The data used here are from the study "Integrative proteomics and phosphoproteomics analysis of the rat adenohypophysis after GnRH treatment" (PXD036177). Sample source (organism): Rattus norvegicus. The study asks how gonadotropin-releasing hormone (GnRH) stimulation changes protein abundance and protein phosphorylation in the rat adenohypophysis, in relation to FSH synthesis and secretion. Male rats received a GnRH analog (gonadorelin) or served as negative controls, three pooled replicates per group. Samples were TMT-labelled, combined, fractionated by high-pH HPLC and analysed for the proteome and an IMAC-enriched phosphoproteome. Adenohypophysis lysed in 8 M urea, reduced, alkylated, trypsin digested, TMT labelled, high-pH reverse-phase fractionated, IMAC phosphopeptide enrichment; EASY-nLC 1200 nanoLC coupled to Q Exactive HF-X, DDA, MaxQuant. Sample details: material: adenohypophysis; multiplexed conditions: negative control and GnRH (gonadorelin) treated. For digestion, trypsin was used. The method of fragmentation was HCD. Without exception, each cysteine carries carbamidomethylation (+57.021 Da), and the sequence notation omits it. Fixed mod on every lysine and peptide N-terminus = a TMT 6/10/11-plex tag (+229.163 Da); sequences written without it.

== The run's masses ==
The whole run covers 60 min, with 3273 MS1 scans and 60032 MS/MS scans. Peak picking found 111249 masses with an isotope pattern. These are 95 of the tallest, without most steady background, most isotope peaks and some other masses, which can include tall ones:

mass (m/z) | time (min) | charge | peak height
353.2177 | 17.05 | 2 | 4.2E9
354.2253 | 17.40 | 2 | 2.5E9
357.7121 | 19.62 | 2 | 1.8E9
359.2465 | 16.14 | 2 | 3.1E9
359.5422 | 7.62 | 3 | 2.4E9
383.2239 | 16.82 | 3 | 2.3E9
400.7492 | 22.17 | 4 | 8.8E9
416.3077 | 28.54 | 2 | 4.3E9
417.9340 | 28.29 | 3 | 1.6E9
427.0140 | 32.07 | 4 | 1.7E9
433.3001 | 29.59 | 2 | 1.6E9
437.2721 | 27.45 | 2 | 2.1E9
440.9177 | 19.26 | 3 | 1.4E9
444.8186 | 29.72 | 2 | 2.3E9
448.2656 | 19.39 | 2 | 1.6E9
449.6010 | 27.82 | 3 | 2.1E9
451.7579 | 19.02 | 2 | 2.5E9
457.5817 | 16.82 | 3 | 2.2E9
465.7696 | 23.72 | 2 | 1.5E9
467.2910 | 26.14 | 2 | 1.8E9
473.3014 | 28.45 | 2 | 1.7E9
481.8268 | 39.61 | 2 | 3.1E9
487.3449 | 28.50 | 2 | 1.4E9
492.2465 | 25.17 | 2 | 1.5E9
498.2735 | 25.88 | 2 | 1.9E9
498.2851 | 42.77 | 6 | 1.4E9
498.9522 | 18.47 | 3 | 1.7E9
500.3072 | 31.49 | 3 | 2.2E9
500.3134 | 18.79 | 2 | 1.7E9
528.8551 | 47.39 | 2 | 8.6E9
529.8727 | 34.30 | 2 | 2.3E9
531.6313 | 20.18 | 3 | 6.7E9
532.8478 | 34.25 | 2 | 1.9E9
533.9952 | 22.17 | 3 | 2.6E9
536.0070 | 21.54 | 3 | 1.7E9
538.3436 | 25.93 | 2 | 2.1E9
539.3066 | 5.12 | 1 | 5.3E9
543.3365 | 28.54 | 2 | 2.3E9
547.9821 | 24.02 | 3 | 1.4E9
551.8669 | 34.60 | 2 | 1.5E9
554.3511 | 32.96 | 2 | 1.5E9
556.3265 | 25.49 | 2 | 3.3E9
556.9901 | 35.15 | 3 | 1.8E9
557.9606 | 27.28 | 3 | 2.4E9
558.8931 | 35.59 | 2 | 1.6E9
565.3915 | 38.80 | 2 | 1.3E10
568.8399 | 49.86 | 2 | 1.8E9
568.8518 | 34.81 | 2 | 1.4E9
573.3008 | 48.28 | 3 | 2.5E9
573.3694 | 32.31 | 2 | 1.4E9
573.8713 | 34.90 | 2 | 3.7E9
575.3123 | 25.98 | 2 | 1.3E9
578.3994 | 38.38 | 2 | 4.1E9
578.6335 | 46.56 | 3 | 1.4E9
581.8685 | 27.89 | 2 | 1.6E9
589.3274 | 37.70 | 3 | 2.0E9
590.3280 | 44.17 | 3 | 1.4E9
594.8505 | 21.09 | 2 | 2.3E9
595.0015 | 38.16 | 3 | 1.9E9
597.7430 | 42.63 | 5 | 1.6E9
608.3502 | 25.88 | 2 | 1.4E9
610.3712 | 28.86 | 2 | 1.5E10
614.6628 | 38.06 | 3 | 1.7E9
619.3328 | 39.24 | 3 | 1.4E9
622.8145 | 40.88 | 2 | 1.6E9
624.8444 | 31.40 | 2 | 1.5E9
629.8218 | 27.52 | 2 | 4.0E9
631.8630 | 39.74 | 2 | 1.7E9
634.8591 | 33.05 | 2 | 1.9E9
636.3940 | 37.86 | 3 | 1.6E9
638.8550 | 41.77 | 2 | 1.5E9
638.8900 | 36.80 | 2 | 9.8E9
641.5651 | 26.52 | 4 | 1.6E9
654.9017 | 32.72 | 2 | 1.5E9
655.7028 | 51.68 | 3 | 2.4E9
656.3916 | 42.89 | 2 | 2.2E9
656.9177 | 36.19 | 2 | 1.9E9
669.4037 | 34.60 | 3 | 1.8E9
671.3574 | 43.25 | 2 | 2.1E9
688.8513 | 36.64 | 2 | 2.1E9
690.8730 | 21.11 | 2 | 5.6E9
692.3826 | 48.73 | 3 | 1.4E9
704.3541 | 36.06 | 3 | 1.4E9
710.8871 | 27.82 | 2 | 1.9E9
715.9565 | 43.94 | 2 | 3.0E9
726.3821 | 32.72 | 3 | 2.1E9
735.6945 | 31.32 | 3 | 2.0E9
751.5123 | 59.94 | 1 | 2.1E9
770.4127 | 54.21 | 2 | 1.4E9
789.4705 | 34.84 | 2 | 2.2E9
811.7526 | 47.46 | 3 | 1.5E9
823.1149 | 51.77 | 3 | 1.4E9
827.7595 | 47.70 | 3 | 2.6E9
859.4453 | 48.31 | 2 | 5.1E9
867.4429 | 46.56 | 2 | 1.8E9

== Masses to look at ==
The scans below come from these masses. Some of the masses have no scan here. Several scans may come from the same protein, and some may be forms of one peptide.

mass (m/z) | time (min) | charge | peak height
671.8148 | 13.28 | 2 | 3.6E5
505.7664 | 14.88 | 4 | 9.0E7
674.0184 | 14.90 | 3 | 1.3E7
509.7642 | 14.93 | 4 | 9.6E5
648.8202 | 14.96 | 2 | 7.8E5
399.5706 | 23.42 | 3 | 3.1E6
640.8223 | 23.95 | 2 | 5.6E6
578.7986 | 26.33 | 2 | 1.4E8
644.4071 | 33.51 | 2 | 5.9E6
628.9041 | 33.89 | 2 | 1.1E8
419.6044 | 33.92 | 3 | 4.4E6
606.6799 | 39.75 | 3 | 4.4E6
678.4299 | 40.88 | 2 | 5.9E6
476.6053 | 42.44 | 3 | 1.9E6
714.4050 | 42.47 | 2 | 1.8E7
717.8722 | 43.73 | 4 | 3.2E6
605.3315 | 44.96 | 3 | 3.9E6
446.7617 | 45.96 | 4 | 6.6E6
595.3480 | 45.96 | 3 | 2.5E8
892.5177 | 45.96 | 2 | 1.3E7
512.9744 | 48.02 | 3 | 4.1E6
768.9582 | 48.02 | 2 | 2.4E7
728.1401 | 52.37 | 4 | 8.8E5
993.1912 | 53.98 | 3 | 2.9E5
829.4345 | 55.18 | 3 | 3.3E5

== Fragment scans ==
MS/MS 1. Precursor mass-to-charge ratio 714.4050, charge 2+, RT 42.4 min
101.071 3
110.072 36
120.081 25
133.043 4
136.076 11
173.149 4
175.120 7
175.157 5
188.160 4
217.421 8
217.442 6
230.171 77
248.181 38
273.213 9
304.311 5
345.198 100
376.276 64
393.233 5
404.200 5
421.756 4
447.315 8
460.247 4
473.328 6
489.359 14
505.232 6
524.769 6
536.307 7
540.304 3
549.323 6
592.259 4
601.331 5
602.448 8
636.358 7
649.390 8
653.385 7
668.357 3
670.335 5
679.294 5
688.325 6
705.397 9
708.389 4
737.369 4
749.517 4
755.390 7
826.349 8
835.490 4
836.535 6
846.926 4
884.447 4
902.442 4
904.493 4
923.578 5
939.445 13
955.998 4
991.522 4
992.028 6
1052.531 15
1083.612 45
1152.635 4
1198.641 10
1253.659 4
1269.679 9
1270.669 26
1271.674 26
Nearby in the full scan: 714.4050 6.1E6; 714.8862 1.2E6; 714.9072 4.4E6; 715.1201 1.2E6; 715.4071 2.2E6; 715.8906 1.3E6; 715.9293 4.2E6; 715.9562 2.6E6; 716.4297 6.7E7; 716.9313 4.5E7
Explained peaks: y_1 +K at 376.276, y_2 +I at 489.359, y_3 +L at 602.448, y_4 +F at 749.517, y_5 +S at 836.535, y_6 +S at 923.578, y_7 +C at 1083.612, b_1 +N(deam) at 345.198, b_2 +C at 505.232, b_3 +S at 592.259, b_4 +S at 679.294, b_5 +F at 826.349, b_6 +L at 939.445, b_7 +I at 1052.531, precursor-H2O 2+ at 705.397, imm(F) at 120.081, imm(C(cam)) at 133.043, tag ion at 230.171
Candidate sequences:
#1 N(deam)CSSFLIK: 99%
Source protein: Large ribosomal subunit protein eL28 (Rpl28, P17702)

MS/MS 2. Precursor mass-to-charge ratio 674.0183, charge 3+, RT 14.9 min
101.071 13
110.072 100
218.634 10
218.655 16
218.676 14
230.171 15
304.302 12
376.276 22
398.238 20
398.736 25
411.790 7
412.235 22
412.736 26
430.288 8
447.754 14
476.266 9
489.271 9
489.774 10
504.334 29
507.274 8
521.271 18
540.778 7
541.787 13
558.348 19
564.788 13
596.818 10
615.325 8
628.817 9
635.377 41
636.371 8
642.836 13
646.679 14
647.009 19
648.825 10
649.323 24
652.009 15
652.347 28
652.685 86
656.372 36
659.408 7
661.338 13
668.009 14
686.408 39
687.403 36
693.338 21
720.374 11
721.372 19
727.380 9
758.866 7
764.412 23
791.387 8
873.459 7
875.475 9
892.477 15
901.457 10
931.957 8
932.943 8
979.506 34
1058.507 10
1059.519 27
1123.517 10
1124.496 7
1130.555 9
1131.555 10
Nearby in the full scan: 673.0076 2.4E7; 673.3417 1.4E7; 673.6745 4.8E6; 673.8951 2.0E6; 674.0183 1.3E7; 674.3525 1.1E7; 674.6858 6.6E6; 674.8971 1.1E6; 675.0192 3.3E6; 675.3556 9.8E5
Explained peaks: y_1 +K at 376.276, y_2 +Q at 504.334, y_3 +M at 635.377, y_4 +E at 764.412, y_5 +Q at 892.477, y_6 +S at 979.506, y_8 2+ +LH at 615.325, b_4 at 791.387, b_6 2+ +LH at 521.271, b_7 2+ +S at 564.788, b_8 2+ +Q at 628.817, b_9 2+ +E at 693.338, precursor-CH4SO 3+ at 652.685, precursor-H2O 3+ at 668.009, imm(Q) at 101.071, imm(H) at 110.072, tag ion at 230.171
Candidate sequences:
#1 RM(ox)EELHSQEMQK: 99%
Source protein: Splicing factor proline and glutamine rich (Sfpq, A0ABZ3NND6)

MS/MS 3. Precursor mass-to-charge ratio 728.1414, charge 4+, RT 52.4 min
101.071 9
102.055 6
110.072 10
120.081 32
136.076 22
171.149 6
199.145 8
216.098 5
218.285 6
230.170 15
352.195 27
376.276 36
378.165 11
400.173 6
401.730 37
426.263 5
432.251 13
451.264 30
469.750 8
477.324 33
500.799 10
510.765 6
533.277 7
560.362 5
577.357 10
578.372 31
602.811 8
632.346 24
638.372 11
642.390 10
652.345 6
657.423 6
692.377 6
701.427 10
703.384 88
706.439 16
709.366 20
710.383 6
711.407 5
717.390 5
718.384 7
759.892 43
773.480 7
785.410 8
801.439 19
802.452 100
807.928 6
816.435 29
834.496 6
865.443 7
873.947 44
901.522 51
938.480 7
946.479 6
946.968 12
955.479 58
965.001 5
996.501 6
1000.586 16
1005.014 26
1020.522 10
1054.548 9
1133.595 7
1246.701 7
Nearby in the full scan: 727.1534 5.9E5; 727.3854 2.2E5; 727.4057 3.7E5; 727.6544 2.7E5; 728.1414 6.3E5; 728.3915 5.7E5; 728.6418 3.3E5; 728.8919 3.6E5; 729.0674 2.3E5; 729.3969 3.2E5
Explained peaks: -
Candidate sequences: no confident match

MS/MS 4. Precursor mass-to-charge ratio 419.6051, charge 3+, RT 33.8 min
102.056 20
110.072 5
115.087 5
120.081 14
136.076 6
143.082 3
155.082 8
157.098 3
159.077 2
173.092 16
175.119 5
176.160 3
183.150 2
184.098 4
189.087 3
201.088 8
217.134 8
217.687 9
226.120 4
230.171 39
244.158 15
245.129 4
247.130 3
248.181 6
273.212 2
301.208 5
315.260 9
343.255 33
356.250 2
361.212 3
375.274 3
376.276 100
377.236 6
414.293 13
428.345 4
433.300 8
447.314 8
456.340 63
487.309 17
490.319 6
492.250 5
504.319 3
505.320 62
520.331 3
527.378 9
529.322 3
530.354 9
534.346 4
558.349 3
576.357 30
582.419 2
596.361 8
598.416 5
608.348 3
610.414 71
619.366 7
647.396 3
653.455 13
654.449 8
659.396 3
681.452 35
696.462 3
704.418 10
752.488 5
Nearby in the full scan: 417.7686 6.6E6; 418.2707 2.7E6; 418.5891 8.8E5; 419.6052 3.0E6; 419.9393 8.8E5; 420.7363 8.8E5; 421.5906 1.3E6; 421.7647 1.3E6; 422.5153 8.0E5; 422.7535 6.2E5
Explained peaks: y_1 +K at 376.276, y_2 +E at 505.320, y_3 +A at 576.357, y_4 +A at 647.396, y_5 +G at 704.418, b_1 +I at 343.255, b_2 +I at 456.340, b_4 +PG at 610.414, b_5 +A at 681.452, b_6 +A at 752.488, y_2-H2O at 487.309, y_2-H2O 2+ at 244.158, y_3-H2O at 558.349, a_1 at 315.260, a_2 at 428.345, a_4 at 582.419, a_5 at 653.455, int. AA-CO at 115.087, int. AA at 143.082, int. PG at 155.082, int. AE-CO at 173.092, int. AE at 201.088, int. PGA at 226.120, imm(E) at 102.056, tag ion at 230.171
Candidate sequences:
#1 IIPGAAEK: 99%
Source protein: Septin-2 (Septin2, Q91Y81)

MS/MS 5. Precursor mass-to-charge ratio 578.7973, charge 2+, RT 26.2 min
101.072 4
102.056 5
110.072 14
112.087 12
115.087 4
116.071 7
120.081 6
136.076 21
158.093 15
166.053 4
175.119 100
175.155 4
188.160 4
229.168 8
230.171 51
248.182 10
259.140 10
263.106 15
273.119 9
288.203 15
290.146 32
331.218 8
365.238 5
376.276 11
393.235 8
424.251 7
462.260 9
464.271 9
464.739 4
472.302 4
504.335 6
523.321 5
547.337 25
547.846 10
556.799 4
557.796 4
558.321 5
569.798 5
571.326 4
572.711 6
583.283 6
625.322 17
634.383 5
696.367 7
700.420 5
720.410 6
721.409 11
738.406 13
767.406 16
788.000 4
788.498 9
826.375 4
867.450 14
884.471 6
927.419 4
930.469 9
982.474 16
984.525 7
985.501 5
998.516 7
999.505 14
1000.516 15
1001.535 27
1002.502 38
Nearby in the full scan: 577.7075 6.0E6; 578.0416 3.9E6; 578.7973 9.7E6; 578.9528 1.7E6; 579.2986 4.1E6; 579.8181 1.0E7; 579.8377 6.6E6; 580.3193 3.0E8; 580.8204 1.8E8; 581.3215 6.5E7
Explained peaks: y_1 +R at 175.119, y_2 +D at 290.146, y_6 at 826.375, b_1 +T at 331.218, b_2 +M at 462.260, b_3 +Y at 625.322, b_4 +L at 738.406, b_5 +E at 867.450, b_6 +D at 982.474, y_1-NH3 at 158.093, y_2-NH3 at 273.119, precursor-H2O 2+ at 569.798, imm(E) at 102.056, imm(R-NH3) at 112.087, imm(Y) at 136.076, tag ion at 230.171
Candidate sequences:
#1 TMYLEDR: 99%
Source protein: Ras-related protein Rab-6A (Rab6a, Q9WVB1)

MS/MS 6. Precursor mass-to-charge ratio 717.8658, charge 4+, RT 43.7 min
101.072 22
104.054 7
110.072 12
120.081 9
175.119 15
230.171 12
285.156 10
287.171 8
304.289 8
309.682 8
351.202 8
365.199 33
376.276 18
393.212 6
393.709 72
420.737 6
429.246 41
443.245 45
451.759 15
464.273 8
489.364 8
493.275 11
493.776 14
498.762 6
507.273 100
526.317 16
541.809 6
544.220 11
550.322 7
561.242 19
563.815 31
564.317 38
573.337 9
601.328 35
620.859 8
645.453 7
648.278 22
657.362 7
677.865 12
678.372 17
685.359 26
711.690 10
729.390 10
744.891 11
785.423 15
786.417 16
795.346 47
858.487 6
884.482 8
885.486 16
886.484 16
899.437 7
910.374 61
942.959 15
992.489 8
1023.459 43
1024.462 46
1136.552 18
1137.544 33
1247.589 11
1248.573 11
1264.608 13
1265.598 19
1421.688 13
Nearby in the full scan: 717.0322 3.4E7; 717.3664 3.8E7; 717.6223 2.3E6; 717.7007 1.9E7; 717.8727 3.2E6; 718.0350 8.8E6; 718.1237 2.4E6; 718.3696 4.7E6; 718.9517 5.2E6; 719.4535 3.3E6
Explained peaks: y_1 +R at 175.119, y_12 2+ at 744.891, y_15 2+ +HGD at 899.437, y_16 2+ +S at 942.959, y_17 2+ +V at 992.489, b_4 at 526.317, b_5 +M at 657.362, b_6 +Q(deam) at 786.417, b_7 +V at 885.486, b_18 3+ at 711.690, imm(M) at 104.054, imm(H) at 110.072, tag ion at 230.171, b_7 isotope at 886.484
Candidate sequences:
#1 APAGMQ(deam)VVSHGDERPAWLMSETLR: 40%
#2 APAGMQVVSHGDERPAWLMSETLR picked at isotope +1: 40%
#3 something else: 20%
The extra dalton could be deamidation or an isotope peak.
Source protein: Hexosyltransferase (Chpf2, D4ADR5), if the peptide is right

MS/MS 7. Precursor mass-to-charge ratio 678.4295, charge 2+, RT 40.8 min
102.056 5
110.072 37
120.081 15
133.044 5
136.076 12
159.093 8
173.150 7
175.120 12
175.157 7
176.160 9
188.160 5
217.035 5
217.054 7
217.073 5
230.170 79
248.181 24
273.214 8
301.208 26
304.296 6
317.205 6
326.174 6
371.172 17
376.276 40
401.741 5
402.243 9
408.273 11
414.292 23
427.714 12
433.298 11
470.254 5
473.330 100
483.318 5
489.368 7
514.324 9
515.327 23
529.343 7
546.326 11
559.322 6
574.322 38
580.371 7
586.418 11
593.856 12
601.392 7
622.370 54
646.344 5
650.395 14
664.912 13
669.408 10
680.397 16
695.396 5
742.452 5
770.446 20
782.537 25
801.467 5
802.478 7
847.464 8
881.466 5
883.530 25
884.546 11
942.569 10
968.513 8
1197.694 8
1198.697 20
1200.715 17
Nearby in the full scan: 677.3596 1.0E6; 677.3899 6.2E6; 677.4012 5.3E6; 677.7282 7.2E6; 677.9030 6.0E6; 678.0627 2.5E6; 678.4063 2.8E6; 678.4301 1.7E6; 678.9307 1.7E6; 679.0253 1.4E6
Explained peaks: y_1 +K at 376.276, y_2 +P at 473.330, y_3 +I at 586.418, y_5 +PV at 782.537, y_6 +C at 942.569, b_1 +A at 301.208, b_2 +L at 414.292, b_3 +C at 574.322, b_5 +PV at 770.446, b_6 +I at 883.530, a_1 at 273.214, a_3 at 546.326, a_5 at 742.452, imm(C(cam)) at 133.044, tag ion at 230.170
Candidate sequences:
#1 ALCPVIPK: 99%
Source protein: Polyribonucleotide nucleotidyltransferase 1, mitochondrial (Pnpt1, G3V6G7)

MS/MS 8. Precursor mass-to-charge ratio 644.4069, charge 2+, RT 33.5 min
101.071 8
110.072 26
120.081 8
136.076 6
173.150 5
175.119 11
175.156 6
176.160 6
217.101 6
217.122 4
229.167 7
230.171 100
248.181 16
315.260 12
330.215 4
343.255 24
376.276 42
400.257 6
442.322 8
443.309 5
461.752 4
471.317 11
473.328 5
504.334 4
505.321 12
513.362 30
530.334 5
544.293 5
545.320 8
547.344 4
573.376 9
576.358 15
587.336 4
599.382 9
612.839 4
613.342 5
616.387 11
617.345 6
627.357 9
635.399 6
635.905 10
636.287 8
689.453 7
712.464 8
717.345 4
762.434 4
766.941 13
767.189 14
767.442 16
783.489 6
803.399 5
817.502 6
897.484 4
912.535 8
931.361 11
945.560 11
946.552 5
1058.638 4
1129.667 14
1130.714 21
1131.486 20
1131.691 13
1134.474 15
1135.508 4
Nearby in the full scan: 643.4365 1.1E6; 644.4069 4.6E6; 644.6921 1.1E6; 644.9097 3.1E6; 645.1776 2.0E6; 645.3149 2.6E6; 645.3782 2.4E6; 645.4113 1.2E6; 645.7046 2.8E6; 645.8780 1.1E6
Explained peaks: y_1 +K at 376.276, y_2 +E at 505.321, y_3 +A at 576.358, y_5 +QL at 817.502, y_6 +Q at 945.560, b_1 +L at 343.255, b_2 +Q at 471.317, b_3 +Q at 599.382, b_4 +L at 712.464, b_5 +A at 783.489, b_6 +E at 912.535, a_1 at 315.260, precursor-H2O 2+ at 635.399, imm(Q) at 101.071, tag ion at 230.171
Candidate sequences:
#1 LQQLAEK: 99%
Source protein: AMP deaminase 2 (Ampd2, Q02356)

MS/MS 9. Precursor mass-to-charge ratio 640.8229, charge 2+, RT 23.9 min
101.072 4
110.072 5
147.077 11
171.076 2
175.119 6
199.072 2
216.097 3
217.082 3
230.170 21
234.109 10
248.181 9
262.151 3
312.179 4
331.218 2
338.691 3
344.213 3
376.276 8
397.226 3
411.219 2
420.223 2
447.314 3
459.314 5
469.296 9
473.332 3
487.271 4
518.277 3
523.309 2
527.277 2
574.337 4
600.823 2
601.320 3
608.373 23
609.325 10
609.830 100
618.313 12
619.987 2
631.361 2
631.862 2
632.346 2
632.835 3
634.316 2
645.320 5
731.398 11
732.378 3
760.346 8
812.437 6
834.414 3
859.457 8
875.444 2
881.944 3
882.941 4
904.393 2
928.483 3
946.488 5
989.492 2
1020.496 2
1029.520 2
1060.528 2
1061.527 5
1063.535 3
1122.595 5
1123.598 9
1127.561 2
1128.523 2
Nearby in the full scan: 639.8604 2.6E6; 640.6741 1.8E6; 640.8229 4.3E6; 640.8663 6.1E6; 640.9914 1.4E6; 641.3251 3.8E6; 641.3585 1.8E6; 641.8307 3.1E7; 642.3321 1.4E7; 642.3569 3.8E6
Explained peaks: y_1 +Q at 147.077, y_2 +S at 234.109, b_2 +EQ at 487.271, b_3 +M at 618.313, b_4 +L at 731.398, b_5 +Q at 859.457, b_6 +S at 946.488, y_2-H2O at 216.097, y_2-NH3 at 217.082, y_6-H2O at 645.320, b_6-H2O at 928.483, b_7-H2O at 1029.520, a_1 at 331.218, imm(Q) at 101.072, tag ion at 230.170
Candidate sequences:
#1 EQMLQSTSQ: 99%
Source protein: Acylglycerol kinase, mitochondrial (Agk, D3Z9L0)

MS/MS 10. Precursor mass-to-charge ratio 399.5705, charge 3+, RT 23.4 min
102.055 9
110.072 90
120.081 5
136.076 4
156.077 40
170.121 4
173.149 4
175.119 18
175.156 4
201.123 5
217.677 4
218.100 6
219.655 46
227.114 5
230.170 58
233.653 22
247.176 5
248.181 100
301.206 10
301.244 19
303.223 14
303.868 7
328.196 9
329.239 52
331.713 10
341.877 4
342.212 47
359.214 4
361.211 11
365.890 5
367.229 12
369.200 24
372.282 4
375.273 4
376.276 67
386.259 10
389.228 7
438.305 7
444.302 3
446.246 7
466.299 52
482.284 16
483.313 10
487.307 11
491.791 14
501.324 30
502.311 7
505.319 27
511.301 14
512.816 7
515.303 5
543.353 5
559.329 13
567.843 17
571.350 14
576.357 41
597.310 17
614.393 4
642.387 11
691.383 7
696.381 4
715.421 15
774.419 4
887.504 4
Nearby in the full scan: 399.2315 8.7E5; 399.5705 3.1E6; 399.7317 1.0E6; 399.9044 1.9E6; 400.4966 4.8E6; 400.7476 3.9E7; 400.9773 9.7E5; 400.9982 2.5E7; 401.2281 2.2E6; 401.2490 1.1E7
Explained peaks: y_1 +R at 175.119, y_3 +GH at 369.200, y_4 +L at 482.284, y_5 +D at 597.310, y_6 +V at 696.381, b_1 +A at 301.206, b_3 +VT at 501.324, b_5 +VD at 715.421, b_3-H2O at 483.313, a_2 at 372.282, imm(H) at 110.072, tag ion at 230.170
Candidate sequences:
#1 AVTVDLGHR: 99%
Source protein: Polyribonucleotide nucleotidyltransferase 1, mitochondrial (Pnpt1, G3V6G7)

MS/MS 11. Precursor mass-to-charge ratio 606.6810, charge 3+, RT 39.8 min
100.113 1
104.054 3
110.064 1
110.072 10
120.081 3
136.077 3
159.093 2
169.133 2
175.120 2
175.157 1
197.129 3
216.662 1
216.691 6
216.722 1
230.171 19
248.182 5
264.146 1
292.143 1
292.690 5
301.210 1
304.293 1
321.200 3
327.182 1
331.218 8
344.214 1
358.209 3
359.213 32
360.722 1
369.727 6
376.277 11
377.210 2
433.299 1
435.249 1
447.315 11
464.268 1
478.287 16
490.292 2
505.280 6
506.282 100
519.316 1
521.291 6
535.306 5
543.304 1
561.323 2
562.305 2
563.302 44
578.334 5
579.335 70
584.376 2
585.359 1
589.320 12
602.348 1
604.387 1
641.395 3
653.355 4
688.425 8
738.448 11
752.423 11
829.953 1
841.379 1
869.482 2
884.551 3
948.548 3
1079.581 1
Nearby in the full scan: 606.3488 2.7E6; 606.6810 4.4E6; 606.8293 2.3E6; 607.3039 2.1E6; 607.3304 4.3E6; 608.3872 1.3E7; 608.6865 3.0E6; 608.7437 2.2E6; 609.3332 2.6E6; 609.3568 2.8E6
Explained peaks: y_1 +K at 376.277, y_2 +A at 447.315, y_3 +H at 584.376, y_3 2+ at 292.690, y_4 +G at 641.395, y_4 2+ at 321.200, y_5 +P at 738.448, y_5 2+ at 369.727, y_6 +M at 869.482, y_6 2+ at 435.249, b_1 +M(ox) at 377.210, b_2 +L at 490.292, b_3 +Y at 653.355, b_4 +V at 752.423, b_6 +PV at 948.548, b_7 +M at 1079.581, b_4-CH4SO at 688.425, b_6-CH4SO at 884.551, imm(M) at 104.054, imm(H) at 110.072, imm(Y) at 136.077, tag ion at 230.171
Candidate sequences:
#1 M(ox)LYVPVMPGHAK picked at isotope +1: 90%
Source protein: Ubiquitin-like modifier activating enzyme 6 (Uba6, A0ABK0LTY5)

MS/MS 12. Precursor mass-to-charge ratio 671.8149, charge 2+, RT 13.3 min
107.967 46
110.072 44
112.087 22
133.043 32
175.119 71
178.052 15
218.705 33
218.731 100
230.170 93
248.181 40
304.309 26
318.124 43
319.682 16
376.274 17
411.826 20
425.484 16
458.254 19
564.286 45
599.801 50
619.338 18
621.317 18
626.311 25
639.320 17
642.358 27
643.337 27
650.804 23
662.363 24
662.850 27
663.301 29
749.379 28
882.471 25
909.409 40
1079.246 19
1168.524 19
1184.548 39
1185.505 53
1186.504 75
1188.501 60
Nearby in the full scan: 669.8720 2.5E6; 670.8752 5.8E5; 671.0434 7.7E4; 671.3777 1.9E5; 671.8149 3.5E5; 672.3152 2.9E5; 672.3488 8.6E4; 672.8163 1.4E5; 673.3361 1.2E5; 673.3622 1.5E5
Explained peaks: y_1 +R at 175.119, b_2 +NN at 458.254, b_3 +Y at 621.317, b_4 +Q at 749.379, b_5 +C at 909.409, b_7 +VC at 1168.524, y_2-NH3 at 318.124, precursor-NH3 2+ at 663.301, imm(R-NH3) at 112.087, imm(C(cam)) at 133.043, tag ion at 230.170
Candidate sequences:
#1 NNYQCVCR: 70%
#2 something else: 30%
Source protein: Neurogenic locus notch homolog protein 2 (Notch2, Q9QW30), if the peptide is right

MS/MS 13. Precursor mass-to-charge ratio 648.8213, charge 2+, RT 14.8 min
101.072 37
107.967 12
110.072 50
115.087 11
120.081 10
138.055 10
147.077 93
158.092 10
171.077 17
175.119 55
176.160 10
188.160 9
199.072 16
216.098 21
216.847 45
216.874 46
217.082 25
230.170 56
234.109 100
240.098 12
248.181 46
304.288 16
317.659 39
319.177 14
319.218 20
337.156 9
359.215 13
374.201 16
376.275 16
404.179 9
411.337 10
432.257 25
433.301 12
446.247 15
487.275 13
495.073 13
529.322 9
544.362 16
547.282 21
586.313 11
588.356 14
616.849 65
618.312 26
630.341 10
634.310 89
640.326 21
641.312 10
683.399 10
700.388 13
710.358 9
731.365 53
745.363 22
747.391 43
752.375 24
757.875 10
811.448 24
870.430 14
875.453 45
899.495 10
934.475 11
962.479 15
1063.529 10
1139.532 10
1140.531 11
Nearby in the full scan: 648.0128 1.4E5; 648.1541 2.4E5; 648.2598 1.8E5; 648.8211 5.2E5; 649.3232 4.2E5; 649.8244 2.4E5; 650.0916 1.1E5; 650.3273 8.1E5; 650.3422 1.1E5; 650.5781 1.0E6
Against scan 9, the neutral mass is about 16.00 Da heavier. Shared peaks include that scan's b_2, y_1 and y_2. Moved by the same mass: scan 9's b_3 to 634.310, b_4 to 747.391, b_5 to 875.453, b_6 to 962.479.
Explained peaks: y_1 +Q at 147.077, y_2 +S at 234.109, b_1 +E at 359.215, b_2 +Q at 487.275, b_3 +M(ox) at 634.310, b_4 +L at 747.391, b_5 +Q at 875.453, b_6 +S at 962.479, b_7 +T at 1063.529, y_2-H2O at 216.098, y_2-NH3 at 217.082, y_4-H2O at 404.179, b_5-CH4SO at 811.448, imm(Q) at 101.072, tag ion at 230.170
Candidate sequences:
#1 EQM(ox)LQSTSQ: 99%
Source protein: Acylglycerol kinase, mitochondrial (Agk, D3Z9L0)

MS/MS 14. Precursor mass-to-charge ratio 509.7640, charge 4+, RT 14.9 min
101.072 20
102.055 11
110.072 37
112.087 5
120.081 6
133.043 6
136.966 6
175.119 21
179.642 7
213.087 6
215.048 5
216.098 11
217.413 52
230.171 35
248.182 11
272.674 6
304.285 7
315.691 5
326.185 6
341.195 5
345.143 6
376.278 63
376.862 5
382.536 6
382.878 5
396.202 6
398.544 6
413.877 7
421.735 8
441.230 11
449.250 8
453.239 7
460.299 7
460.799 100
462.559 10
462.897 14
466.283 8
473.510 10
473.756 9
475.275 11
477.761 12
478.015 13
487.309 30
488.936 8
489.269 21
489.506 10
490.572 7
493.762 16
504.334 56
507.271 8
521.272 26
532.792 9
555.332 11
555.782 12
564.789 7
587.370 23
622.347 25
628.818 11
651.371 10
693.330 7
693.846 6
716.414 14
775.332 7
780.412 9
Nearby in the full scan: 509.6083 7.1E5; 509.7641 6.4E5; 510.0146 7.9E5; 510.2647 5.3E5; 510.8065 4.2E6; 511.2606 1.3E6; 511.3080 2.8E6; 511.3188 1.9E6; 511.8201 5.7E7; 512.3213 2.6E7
Against scan 2, this peptide measures about 15.99 Da heavier. Recurring here: scan 2's b_6 2+, b_7 2+, b_8 2+, b_9 2+, y_1 and y_2. Moved by the same mass: scan 2's y_3 to 651.371, y_4 to 780.412.
Explained peaks: y_1 +K at 376.278, y_2 +Q at 504.334, y_3 +M(ox) at 651.371, y_3 2+ at 326.185, y_4 +E at 780.412, b_4 2+ at 396.202, b_6 2+ +LH at 521.272, b_7 2+ +S at 564.789, b_7 3+ at 376.862, b_8 2+ +Q at 628.818, b_9 2+ +E at 693.330, b_9 3+ at 462.559, y_2-NH3 at 487.309, y_3-CH4SO at 587.370, y_4-CH4SO at 716.414, b_7-H2O 2+ at 555.782, precursor-CH4SO 4+ at 493.762, int. SQE at 345.143, imm(Q) at 101.072, imm(E) at 102.055, imm(H) at 110.072, imm(R-NH3) at 112.087, tag ion at 230.171, b_9 3+ isotope at 462.897
Candidate sequences:
#1 RM(ox)EELHSQEM(ox)QK: 99%
Source protein: Splicing factor proline and glutamine rich (Sfpq, A0ABZ3NND6)

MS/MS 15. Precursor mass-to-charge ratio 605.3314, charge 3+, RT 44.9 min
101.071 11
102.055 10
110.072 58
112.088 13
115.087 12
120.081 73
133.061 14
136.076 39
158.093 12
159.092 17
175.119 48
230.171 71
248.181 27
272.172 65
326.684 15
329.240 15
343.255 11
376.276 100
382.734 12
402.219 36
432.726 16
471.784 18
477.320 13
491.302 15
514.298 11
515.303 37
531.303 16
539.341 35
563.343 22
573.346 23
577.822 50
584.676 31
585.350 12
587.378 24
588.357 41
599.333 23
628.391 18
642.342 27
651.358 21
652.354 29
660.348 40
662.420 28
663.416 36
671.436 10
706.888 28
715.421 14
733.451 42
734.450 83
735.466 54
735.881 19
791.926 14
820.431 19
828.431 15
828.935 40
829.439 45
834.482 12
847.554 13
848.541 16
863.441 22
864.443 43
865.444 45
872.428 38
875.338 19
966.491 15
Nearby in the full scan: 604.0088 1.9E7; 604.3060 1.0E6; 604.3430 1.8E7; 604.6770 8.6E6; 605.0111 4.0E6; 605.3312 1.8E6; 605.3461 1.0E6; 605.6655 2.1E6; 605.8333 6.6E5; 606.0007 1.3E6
Explained peaks: y_1 +R at 175.119, y_4 +WLG at 531.303, y_5 +E at 660.348, y_7 +PD at 872.428, y_12 2+ at 706.888, b_2 +GD at 402.219, b_3 +I at 515.303, b_4 +L at 628.391, b_5 +S at 715.421, b_7 2+ +AR at 471.784, b_9 2+ +PD at 577.822, b_10 2+ +E at 642.342, b_12 2+ +WL at 791.926, b_13 2+ +G at 820.431, y_1-NH3 at 158.093, precursor-H2O 3+ at 599.333, imm(E) at 102.055, imm(R-NH3) at 112.088, imm(W) at 159.092, tag ion at 230.171
Candidate sequences:
#1 GDILSARPDEWLGR: 99%
Source protein: Hexosyltransferase (Chpf2, D4ADR5)

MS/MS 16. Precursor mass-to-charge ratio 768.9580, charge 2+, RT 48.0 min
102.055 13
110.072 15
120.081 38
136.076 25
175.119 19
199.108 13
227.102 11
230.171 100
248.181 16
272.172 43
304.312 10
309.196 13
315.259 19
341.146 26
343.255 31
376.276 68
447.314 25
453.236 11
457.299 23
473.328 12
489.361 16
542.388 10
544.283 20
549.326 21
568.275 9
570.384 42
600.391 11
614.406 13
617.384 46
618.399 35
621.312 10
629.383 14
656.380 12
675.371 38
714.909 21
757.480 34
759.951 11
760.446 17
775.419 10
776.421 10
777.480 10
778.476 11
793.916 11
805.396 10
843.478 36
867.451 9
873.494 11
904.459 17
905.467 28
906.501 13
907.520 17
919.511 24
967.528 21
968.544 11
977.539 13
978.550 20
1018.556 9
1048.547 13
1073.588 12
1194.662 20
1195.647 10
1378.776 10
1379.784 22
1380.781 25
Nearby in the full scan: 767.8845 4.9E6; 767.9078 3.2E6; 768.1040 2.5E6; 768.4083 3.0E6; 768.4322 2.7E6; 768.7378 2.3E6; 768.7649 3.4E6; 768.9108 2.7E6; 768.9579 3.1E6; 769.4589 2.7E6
Explained peaks: y_1 +K at 376.276, y_2 +L at 489.361, y_3 +E at 618.399, y_6 +SFD at 967.528, y_8 +NI at 1194.662, b_1 +I at 343.255, b_2 +N at 457.299, b_3 +I at 570.384, b_6 +SFD at 919.511, b_7 +E at 1048.547, y_3-H2O at 600.391, a_1 at 315.259, a_3 at 542.388, precursor-H2O 2+ at 759.951, precursor-NH3 2+ at 760.446, imm(E) at 102.055, imm(F) at 120.081, tag ion at 230.171
Candidate sequences:
#1 INISFDELK: 99%
Source protein: GDP-Man:Man(3)GlcNAc(2)-PP-Dol alpha-1,2-mannosyltransferase (Alg11, A6IW88)

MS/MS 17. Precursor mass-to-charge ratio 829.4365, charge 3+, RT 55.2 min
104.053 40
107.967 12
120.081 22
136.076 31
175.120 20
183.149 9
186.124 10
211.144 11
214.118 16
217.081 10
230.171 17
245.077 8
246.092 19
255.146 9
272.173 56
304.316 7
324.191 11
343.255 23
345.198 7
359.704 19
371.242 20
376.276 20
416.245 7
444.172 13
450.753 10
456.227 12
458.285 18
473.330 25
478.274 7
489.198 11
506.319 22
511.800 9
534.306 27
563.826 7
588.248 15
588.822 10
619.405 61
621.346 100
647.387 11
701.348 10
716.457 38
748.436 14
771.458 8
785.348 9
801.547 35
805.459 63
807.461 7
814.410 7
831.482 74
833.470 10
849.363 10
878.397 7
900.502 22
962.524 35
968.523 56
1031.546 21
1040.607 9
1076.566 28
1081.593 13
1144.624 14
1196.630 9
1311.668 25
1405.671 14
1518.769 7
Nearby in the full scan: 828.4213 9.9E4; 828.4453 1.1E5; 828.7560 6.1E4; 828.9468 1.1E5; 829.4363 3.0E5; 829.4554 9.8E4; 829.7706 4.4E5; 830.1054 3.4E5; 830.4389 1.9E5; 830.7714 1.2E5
Explained peaks: y_1 +R at 175.120, y_2 +P at 272.173, y_3 +V at 371.242, y_3 2+ at 186.124, y_4 +Y at 534.306, y_5 +L at 647.387, y_6 +T at 748.436, y_7 +G at 805.459, y_8 +Y at 968.523, y_9 +L at 1081.593, y_10 +D at 1196.630, y_11 +D at 1311.668, b_1 +D at 345.198, b_2 +L at 458.285, b_3 +Y at 621.346, b_5 +PL at 831.482, b_6 +M at 962.524, b_7 +N at 1076.566, b_10 +VDD at 1405.671, b_11 +L at 1518.769, y_2-NH3 at 255.146, int. PL-CO at 183.149, int. PL at 211.144, int. NV at 214.118, int. MN at 246.092, int. NVDD at 444.172, int. PLMN at 456.227, imm(M) at 104.053, imm(Y) at 136.076, tag ion at 230.171
Candidate sequences:
#1 DLYPLMNVDDLYGTLYVPR: 99%
Source protein: Sarcosine dehydrogenase, mitochondrial (Sardh, Q64380)

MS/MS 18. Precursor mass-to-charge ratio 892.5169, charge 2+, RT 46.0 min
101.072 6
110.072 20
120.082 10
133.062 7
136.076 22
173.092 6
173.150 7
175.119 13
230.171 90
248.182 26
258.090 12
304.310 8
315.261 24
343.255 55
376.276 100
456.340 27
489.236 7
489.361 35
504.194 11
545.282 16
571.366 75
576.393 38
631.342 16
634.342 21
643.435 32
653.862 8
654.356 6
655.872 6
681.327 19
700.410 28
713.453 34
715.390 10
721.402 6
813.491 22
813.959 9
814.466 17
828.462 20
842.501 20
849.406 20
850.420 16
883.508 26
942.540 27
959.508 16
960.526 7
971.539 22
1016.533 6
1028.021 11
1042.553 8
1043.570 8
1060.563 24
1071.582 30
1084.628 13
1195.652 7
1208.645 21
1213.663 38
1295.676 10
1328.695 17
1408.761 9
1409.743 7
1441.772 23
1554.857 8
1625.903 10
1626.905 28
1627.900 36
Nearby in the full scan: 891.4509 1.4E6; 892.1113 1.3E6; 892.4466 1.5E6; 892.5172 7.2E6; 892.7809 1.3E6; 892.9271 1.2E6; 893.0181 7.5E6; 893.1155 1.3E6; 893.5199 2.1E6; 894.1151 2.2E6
Explained peaks: y_1 +K at 376.276, y_2 +I at 489.361, y_3 +S at 576.393, y_4 +H at 713.453, y_5 +E at 842.501, y_6 +E at 971.539, y_7 +I at 1084.628, y_8 +E at 1213.663, y_9 +D at 1328.695, y_10 +L at 1441.772, y_10 2+ at 721.402, b_1 +I at 343.255, b_2 +L at 456.340, b_3 +D at 571.366, b_4 +E at 700.410, b_5 +I at 813.491, b_6 +E at 942.540, b_7 +E at 1071.582, b_8 +H at 1208.645, b_9 +S at 1295.676, b_10 +I at 1408.761, y_8-H2O at 1195.652, a_1 at 315.261, precursor-H2O 2+ at 883.508, imm(H) at 110.072, tag ion at 230.171
Candidate sequences:
#1 ILDEIEEHSIK: 99%
Source protein: Septin-2 (Septin2, Q91Y81)

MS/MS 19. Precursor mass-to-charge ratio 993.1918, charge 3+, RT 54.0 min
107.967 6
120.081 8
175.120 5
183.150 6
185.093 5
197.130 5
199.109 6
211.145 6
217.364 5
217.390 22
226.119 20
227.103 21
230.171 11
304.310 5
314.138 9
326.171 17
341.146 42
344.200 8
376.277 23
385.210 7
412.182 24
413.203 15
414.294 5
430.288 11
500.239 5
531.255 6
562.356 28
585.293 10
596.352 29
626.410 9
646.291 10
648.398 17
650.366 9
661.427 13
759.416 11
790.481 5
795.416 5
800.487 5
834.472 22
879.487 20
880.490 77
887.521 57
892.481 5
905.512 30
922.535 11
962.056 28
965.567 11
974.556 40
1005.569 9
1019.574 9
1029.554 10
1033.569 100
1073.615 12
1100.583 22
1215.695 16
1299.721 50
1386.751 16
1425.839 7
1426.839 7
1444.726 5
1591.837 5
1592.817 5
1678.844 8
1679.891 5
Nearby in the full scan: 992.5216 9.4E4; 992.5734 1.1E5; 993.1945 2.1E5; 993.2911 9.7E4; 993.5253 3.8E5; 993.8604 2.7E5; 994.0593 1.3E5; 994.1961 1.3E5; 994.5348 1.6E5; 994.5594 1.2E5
Explained peaks: y_1 +K at 376.277, y_2 +W at 562.356, y_3 +V at 661.427, y_4 +E at 790.481, y_5 +P at 887.521, y_6 +S at 974.556, y_7 +V at 1073.615, y_9 +PE at 1299.721, y_9 2+ at 650.366, y_10 +S at 1386.751, b_2 +LA at 414.294, b_4 +SF at 648.398, b_5 +W at 834.472, b_6 +A at 905.512, b_7 +Q at 1033.569, b_12 at 1591.837, b_13 +S at 1678.844, int. SP at 185.093, int. PE-CO at 199.109, int. QP at 226.119, int. PE at 227.103, int. SPE at 314.138, int. PEV at 326.171, int. PQD at 341.146, int. PQDA at 412.182, int. SPEV at 413.203, imm(F) at 120.081, tag ion at 230.171
Candidate sequences:
#1 LASFWAQPQDAFSPEVSPEVWK: 99%
Source protein: Acylglycerol kinase, mitochondrial (Agk, D3Z9L0)

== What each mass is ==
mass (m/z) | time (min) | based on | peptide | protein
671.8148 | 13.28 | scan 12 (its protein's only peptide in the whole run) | NNYQCVCR (uncertain) | Notch2, if the peptide is right (rests on one peptide)
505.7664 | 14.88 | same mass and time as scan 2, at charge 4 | RM(ox)EELHSQEMQK | Sfpq
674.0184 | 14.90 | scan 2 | RM(ox)EELHSQEMQK | Sfpq
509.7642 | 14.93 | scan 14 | RM(ox)EELHSQEM(ox)QK | Sfpq
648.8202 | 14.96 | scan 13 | EQM(ox)LQSTSQ | Agk
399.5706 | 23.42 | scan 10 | AVTVDLGHR | Pnpt1
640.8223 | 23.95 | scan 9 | EQMLQSTSQ | Agk
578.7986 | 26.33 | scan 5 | TMYLEDR | Rab6a
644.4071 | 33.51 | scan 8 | LQQLAEK | Ampd2
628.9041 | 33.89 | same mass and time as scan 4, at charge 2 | IIPGAAEK | Septin2
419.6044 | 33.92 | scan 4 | IIPGAAEK | Septin2
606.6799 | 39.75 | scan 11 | M(ox)LYVPVMPGHAK picked at isotope +1 | Uba6
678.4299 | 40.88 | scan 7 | ALCPVIPK | Pnpt1
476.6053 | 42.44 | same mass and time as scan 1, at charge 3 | N(deam)CSSFLIK | Rpl28
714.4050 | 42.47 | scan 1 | N(deam)CSSFLIK | Rpl28
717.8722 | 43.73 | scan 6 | APAGMQ(deam)VVSHGDERPAWLMSETLR (only a guess) | Chpf2, if the peptide is right
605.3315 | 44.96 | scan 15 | GDILSARPDEWLGR | Chpf2
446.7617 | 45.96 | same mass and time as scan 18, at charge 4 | ILDEIEEHSIK | Septin2
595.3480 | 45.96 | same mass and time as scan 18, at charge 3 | ILDEIEEHSIK | Septin2
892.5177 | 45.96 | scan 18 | ILDEIEEHSIK | Septin2
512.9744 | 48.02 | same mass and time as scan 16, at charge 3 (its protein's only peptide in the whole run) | INISFDELK | Alg11 (rests on one peptide)
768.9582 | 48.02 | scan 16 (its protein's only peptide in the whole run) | INISFDELK | Alg11 (rests on one peptide)
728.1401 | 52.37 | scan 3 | no label | -
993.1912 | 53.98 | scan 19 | LASFWAQPQDAFSPEVSPEVWK | Agk
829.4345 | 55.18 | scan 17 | DLYPLMNVDDLYGTLYVPR | Sardh

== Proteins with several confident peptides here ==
- Scans 4 and 18: 2 peptides of Septin-2 (Septin2, Q91Y81). These scans cover residues 67-74 and 199-209 of its 361 residues.
- Scans 7 and 10: 2 peptides of Polyribonucleotide nucleotidyltransferase 1, mitochondrial (Pnpt1, G3V6G7). These scans cover residues 46-54 and 457-464 of its 784 residues.
- Scans 9, 13 and 19: 2 peptides of Acylglycerol kinase, mitochondrial (Agk, D3Z9L0). These scans cover residues 351-372 and 482-490 of its 490 residues.